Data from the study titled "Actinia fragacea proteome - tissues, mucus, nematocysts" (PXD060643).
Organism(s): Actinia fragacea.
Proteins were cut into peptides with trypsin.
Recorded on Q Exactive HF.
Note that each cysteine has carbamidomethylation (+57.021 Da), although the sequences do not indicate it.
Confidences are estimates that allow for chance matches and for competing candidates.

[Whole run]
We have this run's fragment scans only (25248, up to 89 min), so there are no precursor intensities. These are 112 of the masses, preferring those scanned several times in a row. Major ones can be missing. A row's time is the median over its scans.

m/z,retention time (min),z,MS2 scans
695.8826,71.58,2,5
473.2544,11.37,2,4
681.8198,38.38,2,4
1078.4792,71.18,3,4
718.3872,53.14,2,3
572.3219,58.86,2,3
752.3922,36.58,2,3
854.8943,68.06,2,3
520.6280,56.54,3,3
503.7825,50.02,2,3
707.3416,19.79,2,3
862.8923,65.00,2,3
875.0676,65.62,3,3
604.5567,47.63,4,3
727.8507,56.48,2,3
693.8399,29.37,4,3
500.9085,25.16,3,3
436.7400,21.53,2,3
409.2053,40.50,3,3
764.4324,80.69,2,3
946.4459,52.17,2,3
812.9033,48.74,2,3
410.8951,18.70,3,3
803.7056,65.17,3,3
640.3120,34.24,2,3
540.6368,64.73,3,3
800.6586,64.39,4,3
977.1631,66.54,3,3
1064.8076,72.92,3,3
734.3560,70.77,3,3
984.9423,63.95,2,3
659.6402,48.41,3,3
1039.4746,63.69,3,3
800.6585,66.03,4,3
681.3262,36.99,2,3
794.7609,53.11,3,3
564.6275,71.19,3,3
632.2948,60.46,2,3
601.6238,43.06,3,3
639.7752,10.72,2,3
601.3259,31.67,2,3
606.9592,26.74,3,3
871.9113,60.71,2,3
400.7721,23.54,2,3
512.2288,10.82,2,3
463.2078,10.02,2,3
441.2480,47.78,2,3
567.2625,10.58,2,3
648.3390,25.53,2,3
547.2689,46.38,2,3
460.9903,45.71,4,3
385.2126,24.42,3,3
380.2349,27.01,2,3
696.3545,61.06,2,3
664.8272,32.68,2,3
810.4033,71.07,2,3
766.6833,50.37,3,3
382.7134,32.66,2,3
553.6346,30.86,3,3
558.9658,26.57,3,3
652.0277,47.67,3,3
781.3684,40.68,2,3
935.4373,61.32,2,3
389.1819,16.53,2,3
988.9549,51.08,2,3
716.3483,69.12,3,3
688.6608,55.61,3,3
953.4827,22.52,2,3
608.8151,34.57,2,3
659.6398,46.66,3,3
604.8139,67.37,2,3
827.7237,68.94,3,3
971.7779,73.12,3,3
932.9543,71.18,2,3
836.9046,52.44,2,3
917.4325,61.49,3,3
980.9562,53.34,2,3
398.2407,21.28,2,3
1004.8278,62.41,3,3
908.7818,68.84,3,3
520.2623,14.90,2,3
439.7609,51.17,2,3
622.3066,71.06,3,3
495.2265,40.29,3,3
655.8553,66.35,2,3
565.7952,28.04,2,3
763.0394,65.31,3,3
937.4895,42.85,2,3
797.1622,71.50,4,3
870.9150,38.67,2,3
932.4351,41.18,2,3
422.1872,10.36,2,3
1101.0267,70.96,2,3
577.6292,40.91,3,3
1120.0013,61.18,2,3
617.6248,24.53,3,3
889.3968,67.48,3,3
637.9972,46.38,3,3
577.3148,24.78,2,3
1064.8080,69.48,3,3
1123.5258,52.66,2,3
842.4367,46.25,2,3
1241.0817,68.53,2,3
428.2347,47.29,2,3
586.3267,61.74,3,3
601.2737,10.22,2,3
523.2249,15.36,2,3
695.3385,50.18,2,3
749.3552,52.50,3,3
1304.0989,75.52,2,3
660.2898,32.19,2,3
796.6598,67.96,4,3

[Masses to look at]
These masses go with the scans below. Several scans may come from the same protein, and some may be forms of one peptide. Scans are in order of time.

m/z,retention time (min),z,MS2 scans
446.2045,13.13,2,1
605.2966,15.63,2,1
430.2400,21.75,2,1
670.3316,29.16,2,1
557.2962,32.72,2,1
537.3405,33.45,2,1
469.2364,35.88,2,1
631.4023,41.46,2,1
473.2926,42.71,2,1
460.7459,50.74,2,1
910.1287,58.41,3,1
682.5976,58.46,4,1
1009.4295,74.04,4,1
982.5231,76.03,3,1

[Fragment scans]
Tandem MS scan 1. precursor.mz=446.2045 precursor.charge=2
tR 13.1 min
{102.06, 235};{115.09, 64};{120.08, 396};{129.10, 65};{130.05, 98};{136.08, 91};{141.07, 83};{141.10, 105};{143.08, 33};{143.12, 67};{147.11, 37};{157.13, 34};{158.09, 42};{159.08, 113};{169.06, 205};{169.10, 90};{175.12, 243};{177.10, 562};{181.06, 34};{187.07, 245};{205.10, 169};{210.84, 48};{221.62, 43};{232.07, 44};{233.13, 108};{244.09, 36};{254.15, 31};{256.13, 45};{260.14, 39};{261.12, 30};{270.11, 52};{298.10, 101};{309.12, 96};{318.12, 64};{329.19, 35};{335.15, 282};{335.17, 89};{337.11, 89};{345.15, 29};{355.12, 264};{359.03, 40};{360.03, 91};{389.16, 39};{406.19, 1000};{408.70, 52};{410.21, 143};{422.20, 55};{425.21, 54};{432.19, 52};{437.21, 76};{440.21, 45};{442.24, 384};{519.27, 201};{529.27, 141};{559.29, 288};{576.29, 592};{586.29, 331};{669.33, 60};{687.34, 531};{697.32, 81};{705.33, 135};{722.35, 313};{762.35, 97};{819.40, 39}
First choice: EGEGLACR (99%)
Peak identities: 175.12: y1 | 335.15: y2 | 406.19: y3 | 519.27: y4 | 260.14: y4^2 | 576.29: y5 | 705.33: y6 | 762.35: y7 | 187.07: b2 | 158.09: y1-NH3 | 318.12: y2-NH3 | 389.16: y3-NH3 | 169.06: b2-H2O | 298.10: b3-H2O | 355.12: b4-H2O | 102.06: a1 | 159.08: a2 | 232.07: AC internal | 244.09: GEG internal

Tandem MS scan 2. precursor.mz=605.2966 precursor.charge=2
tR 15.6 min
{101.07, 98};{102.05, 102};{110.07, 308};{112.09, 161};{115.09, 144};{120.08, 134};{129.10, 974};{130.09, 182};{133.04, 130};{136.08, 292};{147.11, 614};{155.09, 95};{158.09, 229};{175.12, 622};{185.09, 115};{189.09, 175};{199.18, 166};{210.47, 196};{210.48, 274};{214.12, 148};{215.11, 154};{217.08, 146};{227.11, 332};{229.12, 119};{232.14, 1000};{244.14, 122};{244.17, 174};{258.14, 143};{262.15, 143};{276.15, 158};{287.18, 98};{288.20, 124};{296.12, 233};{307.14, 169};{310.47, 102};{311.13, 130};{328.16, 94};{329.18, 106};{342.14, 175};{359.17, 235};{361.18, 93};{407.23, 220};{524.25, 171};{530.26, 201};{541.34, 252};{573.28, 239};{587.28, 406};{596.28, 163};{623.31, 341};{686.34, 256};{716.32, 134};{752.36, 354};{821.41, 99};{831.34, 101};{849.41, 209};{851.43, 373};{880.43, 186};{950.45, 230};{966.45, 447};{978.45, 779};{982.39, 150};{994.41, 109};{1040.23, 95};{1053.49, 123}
First choice: SRDVEVYEGR (99%)
Peak identities: 175.12: y1 | 232.14: y2 | 361.18: y3 | 524.25: y4 | 623.31: y5 | 752.36: y6 | 851.43: y7 | 966.45: y8 | 244.14: b2 | 359.17: b3 | 587.28: b5 | 686.34: b6 | 849.41: b7 | 978.45: b8 | 158.09: y1-NH3 | 215.11: y2-NH3 | 227.11: b2-NH3 | 342.14: b3-NH3 | 821.41: a7 | 950.45: a8 | 229.12: VE internal | 102.05: Imm-E | 112.09: Imm-R-NH3 | 136.08: Imm-Y

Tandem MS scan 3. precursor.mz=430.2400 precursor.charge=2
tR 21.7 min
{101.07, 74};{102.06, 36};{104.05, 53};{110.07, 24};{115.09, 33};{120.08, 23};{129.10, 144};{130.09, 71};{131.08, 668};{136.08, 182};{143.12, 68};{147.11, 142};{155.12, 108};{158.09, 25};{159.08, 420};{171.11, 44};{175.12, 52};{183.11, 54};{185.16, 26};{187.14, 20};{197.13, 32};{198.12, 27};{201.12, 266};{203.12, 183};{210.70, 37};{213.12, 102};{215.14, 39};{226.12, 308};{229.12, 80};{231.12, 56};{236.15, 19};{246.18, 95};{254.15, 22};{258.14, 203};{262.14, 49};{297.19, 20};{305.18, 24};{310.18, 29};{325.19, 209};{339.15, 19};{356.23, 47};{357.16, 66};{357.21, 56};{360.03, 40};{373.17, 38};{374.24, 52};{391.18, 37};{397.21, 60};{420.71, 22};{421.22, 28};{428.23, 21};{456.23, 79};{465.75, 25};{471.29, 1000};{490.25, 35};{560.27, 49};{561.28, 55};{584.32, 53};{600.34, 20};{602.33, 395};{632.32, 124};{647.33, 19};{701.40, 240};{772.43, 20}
First choice: SAVMPQVK (99%)
Peak identities: 147.11: y1 | 246.18: y2 | 374.24: y3 | 471.29: y4 | 236.15: y4^2 | 602.33: y5 | 701.40: y6 | 772.43: y7 | 159.08: b2 | 258.14: b3 | 129.10: y1-H2O | 130.09: y1-NH3 | 356.23: y3-H2O | 357.21: y3-NH3 | 131.08: a2 | 143.12: AV-CO internal | 171.11: AV internal | 198.12: PQ-CO internal | 203.12: VM-CO internal | 226.12: PQ internal | 231.12: VM internal | 325.19: PQV internal | 357.16: MPQ internal | 456.23: VMPQ internal | 101.07: Imm-Q | 104.05: Imm-M
Likely co-fragmented peptide: DLAAVEDK, 2+, precursor 430.72. Ions: 229.12: b2 | 262.14: y2 | 391.18: y3 | 490.25: y4 | 561.28: y5 | 632.32: y6

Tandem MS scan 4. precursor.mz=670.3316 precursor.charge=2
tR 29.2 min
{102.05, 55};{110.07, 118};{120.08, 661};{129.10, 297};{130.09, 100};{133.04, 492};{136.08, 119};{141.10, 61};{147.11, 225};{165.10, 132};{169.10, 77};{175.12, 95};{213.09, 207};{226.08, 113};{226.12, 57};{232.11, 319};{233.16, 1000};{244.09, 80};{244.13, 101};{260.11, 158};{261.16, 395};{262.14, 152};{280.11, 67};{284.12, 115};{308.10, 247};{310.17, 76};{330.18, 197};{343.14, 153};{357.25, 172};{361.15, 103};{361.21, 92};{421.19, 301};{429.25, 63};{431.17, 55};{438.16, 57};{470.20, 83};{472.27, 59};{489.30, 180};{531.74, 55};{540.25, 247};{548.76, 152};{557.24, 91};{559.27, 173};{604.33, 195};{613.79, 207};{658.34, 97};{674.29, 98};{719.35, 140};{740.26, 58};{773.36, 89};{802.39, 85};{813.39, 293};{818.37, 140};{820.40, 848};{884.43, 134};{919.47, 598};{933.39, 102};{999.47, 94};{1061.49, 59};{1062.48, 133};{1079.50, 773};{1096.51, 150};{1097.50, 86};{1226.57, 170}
First choice: IFCVTDDKVDK (99%)
Peak identities: 147.11: y1 | 262.14: y2 | 361.21: y3 | 489.30: y4 | 604.33: y5 | 719.35: y6 | 820.40: y7 | 919.47: y8 | 1079.50: y9 | 540.25: y9^2 | 1226.57: y10 | 613.79: y10^2 | 261.16: b2 | 421.19: b3 | 129.10: y1-H2O | 130.09: y1-NH3 | 244.13: y2-H2O | 472.27: y4-NH3 | 802.39: y7-H2O | 1062.48: y9-NH3 | 531.74: y9-NH3^2 | 1061.49: b9-NH3 | 233.16: a2 | 232.11: CV-CO internal | 260.11: CV internal | 280.11: FC-CO internal | 308.10: FC internal | 343.14: CVT-H2O internal | 361.15: CVT internal | 431.17: VTDD internal | 120.08: Imm-F | 133.04: Imm-C(cam)

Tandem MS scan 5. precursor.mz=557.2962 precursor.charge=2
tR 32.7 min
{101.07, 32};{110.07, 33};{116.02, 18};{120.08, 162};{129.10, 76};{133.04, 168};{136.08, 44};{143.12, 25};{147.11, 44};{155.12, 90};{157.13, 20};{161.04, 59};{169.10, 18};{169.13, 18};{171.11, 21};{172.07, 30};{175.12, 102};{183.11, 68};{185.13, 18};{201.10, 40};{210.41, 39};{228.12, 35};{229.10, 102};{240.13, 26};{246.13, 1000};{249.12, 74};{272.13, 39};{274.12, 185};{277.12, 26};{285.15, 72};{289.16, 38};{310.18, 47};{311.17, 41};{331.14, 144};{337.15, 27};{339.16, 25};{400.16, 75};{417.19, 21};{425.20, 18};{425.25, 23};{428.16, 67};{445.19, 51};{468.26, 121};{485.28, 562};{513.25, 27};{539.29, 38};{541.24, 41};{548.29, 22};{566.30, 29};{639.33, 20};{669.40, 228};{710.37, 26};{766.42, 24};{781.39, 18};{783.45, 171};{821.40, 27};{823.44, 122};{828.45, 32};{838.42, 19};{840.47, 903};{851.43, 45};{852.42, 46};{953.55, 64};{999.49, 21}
First choice: CLGNLAPVNR (99%)
Peak identities: 175.12: y1 | 289.16: y2 | 485.28: y4 | 669.40: y6 | 783.45: y7 | 840.47: y8 | 953.55: y9 | 274.12: b2 | 331.14: b3 | 445.19: b4 | 272.13: y2-NH3 | 468.26: y4-NH3 | 539.29: y5-NH3 | 766.42: y7-NH3 | 823.44: y8-NH3 | 428.16: b4-NH3 | 541.24: b5-NH3 | 133.04: a1 | 246.13: a2 | 417.19: a4 | 548.29: p-H2O^2 | 143.12: LG-CO internal | 157.13: LA-CO internal | 169.10: AP internal | 171.11: LG internal | 172.07: GN internal | 185.13: LA internal | 285.15: LGN internal | 311.17: PVN internal

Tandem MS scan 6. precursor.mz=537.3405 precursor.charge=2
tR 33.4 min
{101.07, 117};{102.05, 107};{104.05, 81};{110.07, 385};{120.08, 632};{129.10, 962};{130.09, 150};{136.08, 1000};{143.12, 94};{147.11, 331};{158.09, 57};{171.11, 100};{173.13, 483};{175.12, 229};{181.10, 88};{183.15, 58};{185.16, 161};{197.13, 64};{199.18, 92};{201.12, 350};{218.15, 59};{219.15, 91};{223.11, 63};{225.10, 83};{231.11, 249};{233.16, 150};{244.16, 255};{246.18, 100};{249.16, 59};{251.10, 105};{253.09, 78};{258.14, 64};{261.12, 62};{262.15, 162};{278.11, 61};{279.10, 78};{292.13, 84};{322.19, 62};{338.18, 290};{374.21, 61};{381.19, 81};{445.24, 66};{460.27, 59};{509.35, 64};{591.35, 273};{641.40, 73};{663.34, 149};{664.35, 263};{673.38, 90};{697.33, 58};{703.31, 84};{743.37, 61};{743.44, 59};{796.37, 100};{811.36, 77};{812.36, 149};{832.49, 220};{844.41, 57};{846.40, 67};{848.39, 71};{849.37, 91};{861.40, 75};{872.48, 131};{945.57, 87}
First choice: KLAAVPYLAK (99%)
Peak identities: 147.11: y1 | 218.15: y2 | 591.35: y5 | 832.49: y8 | 945.57: y9 | 743.44: b7 | 129.10: y1-H2O | 130.09: y1-NH3 | 201.12: y2-NH3 | 673.38: y6-NH3 | 233.16: b5-H2O^2 | 374.21: PYL internal | 445.24: PYLA internal | 136.08: Imm-Y

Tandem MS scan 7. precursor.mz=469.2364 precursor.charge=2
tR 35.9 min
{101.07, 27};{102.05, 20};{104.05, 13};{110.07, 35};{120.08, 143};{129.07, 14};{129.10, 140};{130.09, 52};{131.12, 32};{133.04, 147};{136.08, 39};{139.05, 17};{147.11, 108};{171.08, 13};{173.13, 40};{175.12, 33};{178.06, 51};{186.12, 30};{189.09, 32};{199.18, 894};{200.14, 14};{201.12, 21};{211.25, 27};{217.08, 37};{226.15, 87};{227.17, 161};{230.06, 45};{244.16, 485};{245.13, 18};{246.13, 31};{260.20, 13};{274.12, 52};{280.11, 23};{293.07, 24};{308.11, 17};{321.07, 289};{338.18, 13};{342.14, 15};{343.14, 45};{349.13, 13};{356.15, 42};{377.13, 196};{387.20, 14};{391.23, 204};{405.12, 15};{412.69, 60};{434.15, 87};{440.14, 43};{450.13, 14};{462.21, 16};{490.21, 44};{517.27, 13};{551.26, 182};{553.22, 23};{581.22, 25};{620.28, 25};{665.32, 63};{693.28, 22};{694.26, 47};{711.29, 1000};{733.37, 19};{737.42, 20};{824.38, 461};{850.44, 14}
First choice: LLCCFPK (99%)
Peak identities: 147.11: y1 | 244.16: y2 | 391.23: y3 | 551.26: y4 | 711.29: y5 | 356.15: y5^2 | 824.38: y6 | 412.69: y6^2 | 227.17: b2 | 387.20: b3 | 129.10: y1-H2O | 130.09: y1-NH3 | 226.15: y2-H2O | 694.26: y5-NH3 | 199.18: a2 | 245.13: FP internal | 246.13: LC-CO internal | 274.12: LC internal | 280.11: CF-CO internal | 293.07: CC-CO internal | 308.11: CF internal | 321.07: CC internal | 434.15: LCC internal | 581.22: LCCF internal | 120.08: Imm-F | 133.04: Imm-C(cam)

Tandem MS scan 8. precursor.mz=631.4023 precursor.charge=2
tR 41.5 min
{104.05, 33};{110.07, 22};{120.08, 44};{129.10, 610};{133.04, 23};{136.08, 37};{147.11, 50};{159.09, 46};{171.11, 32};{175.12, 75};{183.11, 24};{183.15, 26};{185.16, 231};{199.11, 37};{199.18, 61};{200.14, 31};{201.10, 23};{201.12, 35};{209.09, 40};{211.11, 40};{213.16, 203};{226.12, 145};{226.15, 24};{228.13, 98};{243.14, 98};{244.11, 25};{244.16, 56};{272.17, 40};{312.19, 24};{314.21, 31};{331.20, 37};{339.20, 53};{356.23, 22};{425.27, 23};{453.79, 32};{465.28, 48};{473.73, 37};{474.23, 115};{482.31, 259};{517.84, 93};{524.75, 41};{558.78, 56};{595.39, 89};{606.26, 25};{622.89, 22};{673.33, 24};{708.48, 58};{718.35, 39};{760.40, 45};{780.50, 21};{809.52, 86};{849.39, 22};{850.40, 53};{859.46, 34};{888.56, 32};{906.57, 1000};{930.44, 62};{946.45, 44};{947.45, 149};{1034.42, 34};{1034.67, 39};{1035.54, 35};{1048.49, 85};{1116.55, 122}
First choice: LNKPTLLPPIR (99%)
Peak identities: 175.12: y1 | 482.31: y4 | 595.39: y5 | 708.48: y6 | 809.52: y7 | 906.57: y8 | 453.79: y8^2 | 1034.67: y9 | 517.84: y9^2 | 228.13: b2 | 356.23: b3 | 780.50: b7 | 465.28: y4-NH3 | 888.56: y8-H2O | 211.11: b2-NH3 | 339.20: b3-NH3 | 200.14: a2 | 622.89: p-NH3^2 | 171.11: PT-CO internal | 199.11: PT internal | 226.15: KP internal | 243.14: NK internal | 312.19: PTL internal | 425.27: PTLL internal

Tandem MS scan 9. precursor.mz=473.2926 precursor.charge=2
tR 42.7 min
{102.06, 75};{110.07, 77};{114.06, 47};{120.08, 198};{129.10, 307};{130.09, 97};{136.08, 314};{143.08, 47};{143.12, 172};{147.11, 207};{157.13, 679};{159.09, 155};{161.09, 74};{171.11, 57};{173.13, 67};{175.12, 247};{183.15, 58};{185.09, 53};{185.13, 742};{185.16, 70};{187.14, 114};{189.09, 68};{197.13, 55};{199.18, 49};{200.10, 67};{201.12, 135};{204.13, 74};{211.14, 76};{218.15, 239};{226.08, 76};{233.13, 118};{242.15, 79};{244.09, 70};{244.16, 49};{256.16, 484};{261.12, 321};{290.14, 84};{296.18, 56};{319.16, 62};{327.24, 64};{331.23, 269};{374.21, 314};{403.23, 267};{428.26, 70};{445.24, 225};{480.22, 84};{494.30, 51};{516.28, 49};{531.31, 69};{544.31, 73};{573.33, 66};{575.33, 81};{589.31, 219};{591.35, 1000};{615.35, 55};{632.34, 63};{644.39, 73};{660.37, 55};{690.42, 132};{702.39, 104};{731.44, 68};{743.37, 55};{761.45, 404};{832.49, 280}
Relative to scan 6, the neutral mass is about 128.10 Da lighter. Recurring here: scan 6's y1, y2, y5 and y8. Moved by the same mass: scan 6's b7 to 615.35 (b6 here).
First choice: LAAVPYLAK (99%)
Peak identities: 147.11: y1 | 218.15: y2 | 331.23: y3 | 494.30: y4 | 591.35: y5 | 296.18: y5^2 | 690.42: y6 | 761.45: y7 | 832.49: y8 | 185.13: b2 | 256.16: b3 | 615.35: b6 | 129.10: y1-H2O | 130.09: y1-NH3 | 201.12: y2-NH3 | 157.13: a2 | 143.08: AA internal | 143.12: AV-CO internal | 171.11: AV internal | 197.13: VP internal | 233.13: PY-CO internal | 242.15: AAV internal | 261.12: PY internal | 374.21: PYL internal | 445.24: PYLA internal | 136.08: Imm-Y

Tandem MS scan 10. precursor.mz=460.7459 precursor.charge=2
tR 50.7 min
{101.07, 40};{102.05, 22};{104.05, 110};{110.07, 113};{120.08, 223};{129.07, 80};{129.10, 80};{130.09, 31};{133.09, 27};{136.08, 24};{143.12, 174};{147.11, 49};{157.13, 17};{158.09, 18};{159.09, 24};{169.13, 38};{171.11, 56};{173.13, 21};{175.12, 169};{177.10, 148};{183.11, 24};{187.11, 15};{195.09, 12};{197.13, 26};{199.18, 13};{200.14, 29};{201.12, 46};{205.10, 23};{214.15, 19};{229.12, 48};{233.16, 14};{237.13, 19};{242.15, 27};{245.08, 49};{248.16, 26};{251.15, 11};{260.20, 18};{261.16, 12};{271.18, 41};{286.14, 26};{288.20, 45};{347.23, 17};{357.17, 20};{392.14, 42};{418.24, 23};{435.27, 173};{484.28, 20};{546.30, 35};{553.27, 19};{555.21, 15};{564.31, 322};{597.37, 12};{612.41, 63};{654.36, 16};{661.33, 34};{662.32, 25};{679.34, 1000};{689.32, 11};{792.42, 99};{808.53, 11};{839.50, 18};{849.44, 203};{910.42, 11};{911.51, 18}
First choice: QLFDELR (45%)
Peak identities: 175.12: y1 | 288.20: y2 | 679.34: y5 | 792.42: y6 | 242.15: b2 | 158.09: y1-NH3 | 271.18: y2-NH3 | 661.33: y5-H2O | 662.32: y5-NH3 | 101.07: a1 | 214.15: a2 | 233.16: LF-CO internal | 245.08: DE internal | 261.16: LF internal | 392.14: FDE internal | 102.05: Imm-E | 120.08: Imm-F

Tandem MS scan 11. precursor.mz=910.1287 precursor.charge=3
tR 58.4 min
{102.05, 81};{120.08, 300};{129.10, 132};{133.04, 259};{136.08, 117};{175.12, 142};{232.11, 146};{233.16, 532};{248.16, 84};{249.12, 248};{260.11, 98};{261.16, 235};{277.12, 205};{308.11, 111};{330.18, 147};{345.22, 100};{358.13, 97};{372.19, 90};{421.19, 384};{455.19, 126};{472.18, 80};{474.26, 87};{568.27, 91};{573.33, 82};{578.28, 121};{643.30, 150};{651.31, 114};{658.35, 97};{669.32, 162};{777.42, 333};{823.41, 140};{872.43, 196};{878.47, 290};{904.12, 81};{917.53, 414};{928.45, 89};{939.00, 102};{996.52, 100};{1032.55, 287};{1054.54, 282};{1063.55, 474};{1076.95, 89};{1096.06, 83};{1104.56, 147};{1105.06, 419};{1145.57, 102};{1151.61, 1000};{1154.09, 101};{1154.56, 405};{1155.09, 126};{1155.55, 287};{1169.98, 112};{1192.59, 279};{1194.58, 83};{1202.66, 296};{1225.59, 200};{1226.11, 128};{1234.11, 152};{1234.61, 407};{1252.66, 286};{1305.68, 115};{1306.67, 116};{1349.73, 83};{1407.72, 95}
First choice: IFCVTDDKVDKTLEGQTGFVEVAR as its M+1 isotope (99%)
Peak identities: 175.12: y1 | 345.22: y3 | 474.26: y4 | 573.33: y5 | 777.42: y7 | 878.47: y8 | 1063.55: y10 | 1192.59: y11 | 1305.68: y12 | 939.00: y17^2 | 996.52: y18^2 | 1104.56: y20^2 | 1154.09: y21^2 | 1234.11: y22^2 | 261.16: b2 | 421.19: b3 | 1145.57: y21-NH3^2 | 1225.59: y22-NH3^2 | 233.16: a2 | 904.12: p-NH3^3 | 102.05: Imm-E | 120.08: Imm-F | 133.04: Imm-C(cam) | 1105.06: y20^2 M+1 | 1234.61: y22^2 M+1 | 1306.67: y12 M+1

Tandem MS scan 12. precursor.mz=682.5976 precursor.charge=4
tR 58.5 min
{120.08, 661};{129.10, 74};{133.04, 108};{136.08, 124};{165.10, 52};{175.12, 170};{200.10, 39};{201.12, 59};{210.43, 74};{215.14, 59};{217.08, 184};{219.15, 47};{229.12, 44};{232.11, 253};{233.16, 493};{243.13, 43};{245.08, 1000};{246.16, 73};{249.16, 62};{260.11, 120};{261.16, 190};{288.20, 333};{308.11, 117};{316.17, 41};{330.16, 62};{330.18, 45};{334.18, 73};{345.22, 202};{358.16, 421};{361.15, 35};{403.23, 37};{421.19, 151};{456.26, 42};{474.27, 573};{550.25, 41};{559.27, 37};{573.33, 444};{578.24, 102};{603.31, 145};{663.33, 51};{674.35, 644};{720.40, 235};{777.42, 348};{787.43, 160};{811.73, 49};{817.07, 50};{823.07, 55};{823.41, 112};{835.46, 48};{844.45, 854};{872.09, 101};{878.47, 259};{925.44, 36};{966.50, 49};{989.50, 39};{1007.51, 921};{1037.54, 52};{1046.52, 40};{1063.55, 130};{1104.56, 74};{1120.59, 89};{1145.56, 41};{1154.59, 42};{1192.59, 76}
First choice: IFCVTDDKVDKTLEGQTGFVEVAR (99%)
Peak identities: 175.12: y1 | 246.16: y2 | 345.22: y3 | 474.27: y4 | 573.33: y5 | 720.40: y6 | 777.42: y7 | 878.47: y8 | 1063.55: y10 | 1192.59: y11 | 1104.56: y20^2 | 823.07: y22^3 | 872.09: y23^3 | 261.16: b2 | 421.19: b3 | 456.26: y4-H2O | 989.50: y9-NH3 | 1046.52: y10-NH3 | 233.16: a2 | 361.15: CVT internal | 120.08: Imm-F | 133.04: Imm-C(cam) | 823.41: y22^3 M+1
Likely co-fragmented peptide: DEIYGIAEADLR, 2+, precursor 682.84. Ions: 245.08: b2 | 288.20: y2 | 358.16: b3 | 403.23: y3 | 578.24: b5 | 603.31: y5 | 674.35: y6 | 787.43: y7 | 844.45: y8 | 1007.51: y9 | 1120.59: y10

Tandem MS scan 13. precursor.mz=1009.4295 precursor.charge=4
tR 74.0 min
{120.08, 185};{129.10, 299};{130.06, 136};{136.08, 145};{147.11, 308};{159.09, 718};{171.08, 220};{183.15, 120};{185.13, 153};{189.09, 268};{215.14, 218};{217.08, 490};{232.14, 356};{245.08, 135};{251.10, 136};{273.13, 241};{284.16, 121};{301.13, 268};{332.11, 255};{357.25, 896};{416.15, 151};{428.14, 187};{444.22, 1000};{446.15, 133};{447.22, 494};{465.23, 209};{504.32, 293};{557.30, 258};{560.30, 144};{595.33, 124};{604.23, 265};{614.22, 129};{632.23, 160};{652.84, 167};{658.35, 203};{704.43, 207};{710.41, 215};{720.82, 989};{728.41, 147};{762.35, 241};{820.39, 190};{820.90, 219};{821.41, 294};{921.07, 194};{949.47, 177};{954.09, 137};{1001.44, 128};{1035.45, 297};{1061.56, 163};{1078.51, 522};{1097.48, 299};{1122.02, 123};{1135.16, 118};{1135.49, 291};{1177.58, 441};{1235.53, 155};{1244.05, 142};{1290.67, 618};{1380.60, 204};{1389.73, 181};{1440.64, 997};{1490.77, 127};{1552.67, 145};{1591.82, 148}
First choice: TDDGGWNWDEVCIEDNKDMDGYDDKNQDSIFPIK (90%)
Peak identities: 147.11: y1 | 357.25: y3 | 504.32: y4 | 704.43: y6 | 1061.56: y9 | 595.33: y10^2 | 652.84: y11^2 | 820.39: y14^2 | 1122.02: y19^2 | 1244.05: y21^2 | 1380.60: y23^2 | 1135.16: y28^3 | 217.08: b2 | 332.11: b3 | 446.15: b5 | 632.23: b6 | 129.10: y1-H2O | 1235.53: y21-NH3^2 | 428.14: b5-H2O | 614.22: b6-H2O | 189.09: a2 | 604.23: a6 | 301.13: GGW internal | 416.15: NWD internal | 120.08: Imm-F | 136.08: Imm-Y | 159.09: Imm-W | 820.90: y14^2 M+1 | 1135.49: y28^3 M+1
Likely co-fragmented peptide: LAIETTVLVEQYTLPDGR, 2+, precursor 1009.54. Ions: 185.13: b2 | 232.14: y2 | 444.22: y4 | 557.30: y5 | 658.35: y6 | 728.41: b7 | 821.41: y7 | 949.47: y8 | 1078.51: y9 | 1177.58: y10 | 1290.67: y11 | 1389.73: y12 | 1490.77: y13 | 1591.82: y14

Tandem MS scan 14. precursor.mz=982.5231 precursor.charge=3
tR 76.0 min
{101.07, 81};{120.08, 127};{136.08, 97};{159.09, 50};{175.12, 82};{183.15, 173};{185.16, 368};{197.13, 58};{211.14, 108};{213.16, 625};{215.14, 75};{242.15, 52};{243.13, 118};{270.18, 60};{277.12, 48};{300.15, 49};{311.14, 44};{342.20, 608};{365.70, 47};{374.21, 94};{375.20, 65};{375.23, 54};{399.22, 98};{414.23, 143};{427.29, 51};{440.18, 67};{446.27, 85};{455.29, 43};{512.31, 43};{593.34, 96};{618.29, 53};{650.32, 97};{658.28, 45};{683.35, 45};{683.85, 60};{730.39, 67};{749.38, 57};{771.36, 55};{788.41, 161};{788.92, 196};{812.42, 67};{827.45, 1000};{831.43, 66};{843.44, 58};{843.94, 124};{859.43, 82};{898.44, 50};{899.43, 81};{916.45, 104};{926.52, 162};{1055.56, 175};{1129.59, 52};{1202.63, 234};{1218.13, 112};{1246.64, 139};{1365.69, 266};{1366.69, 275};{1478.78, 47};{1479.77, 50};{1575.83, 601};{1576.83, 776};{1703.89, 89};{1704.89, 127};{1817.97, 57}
First choice: VLEIGPTGTNFLQPIYFEVPHFASLR (99%)
Peak identities: 175.12: y1 | 375.23: y3 | 446.27: y4 | 593.34: y5 | 730.39: y6 | 365.70: y6^2 | 827.45: y7 | 414.23: y7^2 | 926.52: y8 | 1055.56: y9 | 1202.63: y10 | 1365.69: y11 | 683.35: y11^2 | 1478.78: y12 | 1575.83: y13 | 788.41: y13^2 | 1703.89: y14 | 213.16: b2 | 342.20: b3 | 455.29: b4 | 512.31: b5 | 1129.59: b11 | 843.44: y14-H2O^2 | 843.94: y14-NH3^2 | 185.16: a2 | 427.29: a4 | 183.15: PI-CO internal | 197.13: VP internal | 211.14: PI internal | 215.14: LE-CO internal | 242.15: LQ internal | 243.13: LE internal | 277.12: FE internal | 300.15: EIG internal | 311.14: YF internal | 374.21: PIY internal | 375.20: NFL internal | 440.18: YFE internal | 618.29: PTGTNF internal | 650.32: PIYFE internal | 749.38: PIYFEV internal | 101.07: Imm-Q | 120.08: Imm-F | 136.08: Imm-Y | 683.85: y11^2 M+1 | 788.92: y13^2 M+1 | 1366.69: y11 M+1 | 1479.77: y12 M+1 | 1576.83: y13 M+1 | 1704.89: y14 M+1

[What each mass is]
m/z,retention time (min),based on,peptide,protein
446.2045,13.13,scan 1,EGEGLACR,Ankyrin-3-like (A0A6P8H994)
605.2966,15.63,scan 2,SRDVEVYEGR,Ankyrin-3-like (A0A6P8H994)
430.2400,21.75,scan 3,SAVMPQVK,Ankyrin-3-like (A0A6P8H994)
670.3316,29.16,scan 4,IFCVTDDKVDK,Ankyrin-3-like (A0A6P8H994)
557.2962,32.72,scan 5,CLGNLAPVNR,Ankyrin-3-like (A0A6P8H994)
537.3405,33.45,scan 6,KLAAVPYLAK,Ankyrin-3-like (A0A6P8H994)
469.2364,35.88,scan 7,LLCCFPK,Ankyrin-3-like (A0A6P8H994)
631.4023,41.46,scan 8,LNKPTLLPPIR,Ankyrin-3-like (A0A6P8H994)
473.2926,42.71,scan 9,LAAVPYLAK,Ankyrin-3-like (A0A6P8H994)
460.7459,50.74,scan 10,QLFDELR (only a guess),"Pyruvate kinase (A0A6P8I9C5), if the peptide is right"
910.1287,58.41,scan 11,IFCVTDDKVDKTLEGQTGFVEVAR as its M+1 isotope,Ankyrin-3-like (A0A6P8H994)
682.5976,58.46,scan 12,IFCVTDDKVDKTLEGQTGFVEVAR,Ankyrin-3-like (A0A6P8H994)
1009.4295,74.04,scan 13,TDDGGWNWDEVCIEDNKDMDGYDDKNQDSIFPIK,Ankyrin-3-like (A0A6P8H994)
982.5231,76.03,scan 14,VLEIGPTGTNFLQPIYFEVPHFASLR,Ankyrin-3-like (A0A6P8H994)

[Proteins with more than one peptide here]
- Scans 1, 2, 3, 4, 5, 6, 7, 8, 9, 11, 12, 13 and 14: 12 peptides of Ankyrin-3-like (LOC116290152, A0A6P8H994, Actinia tenebrosa). These scans cover residues 998-1042, 1053-1086, 1122-1129, 1203-1209, 1269-1278, 1296-1329 and 1335-1344 of its 1627 residues.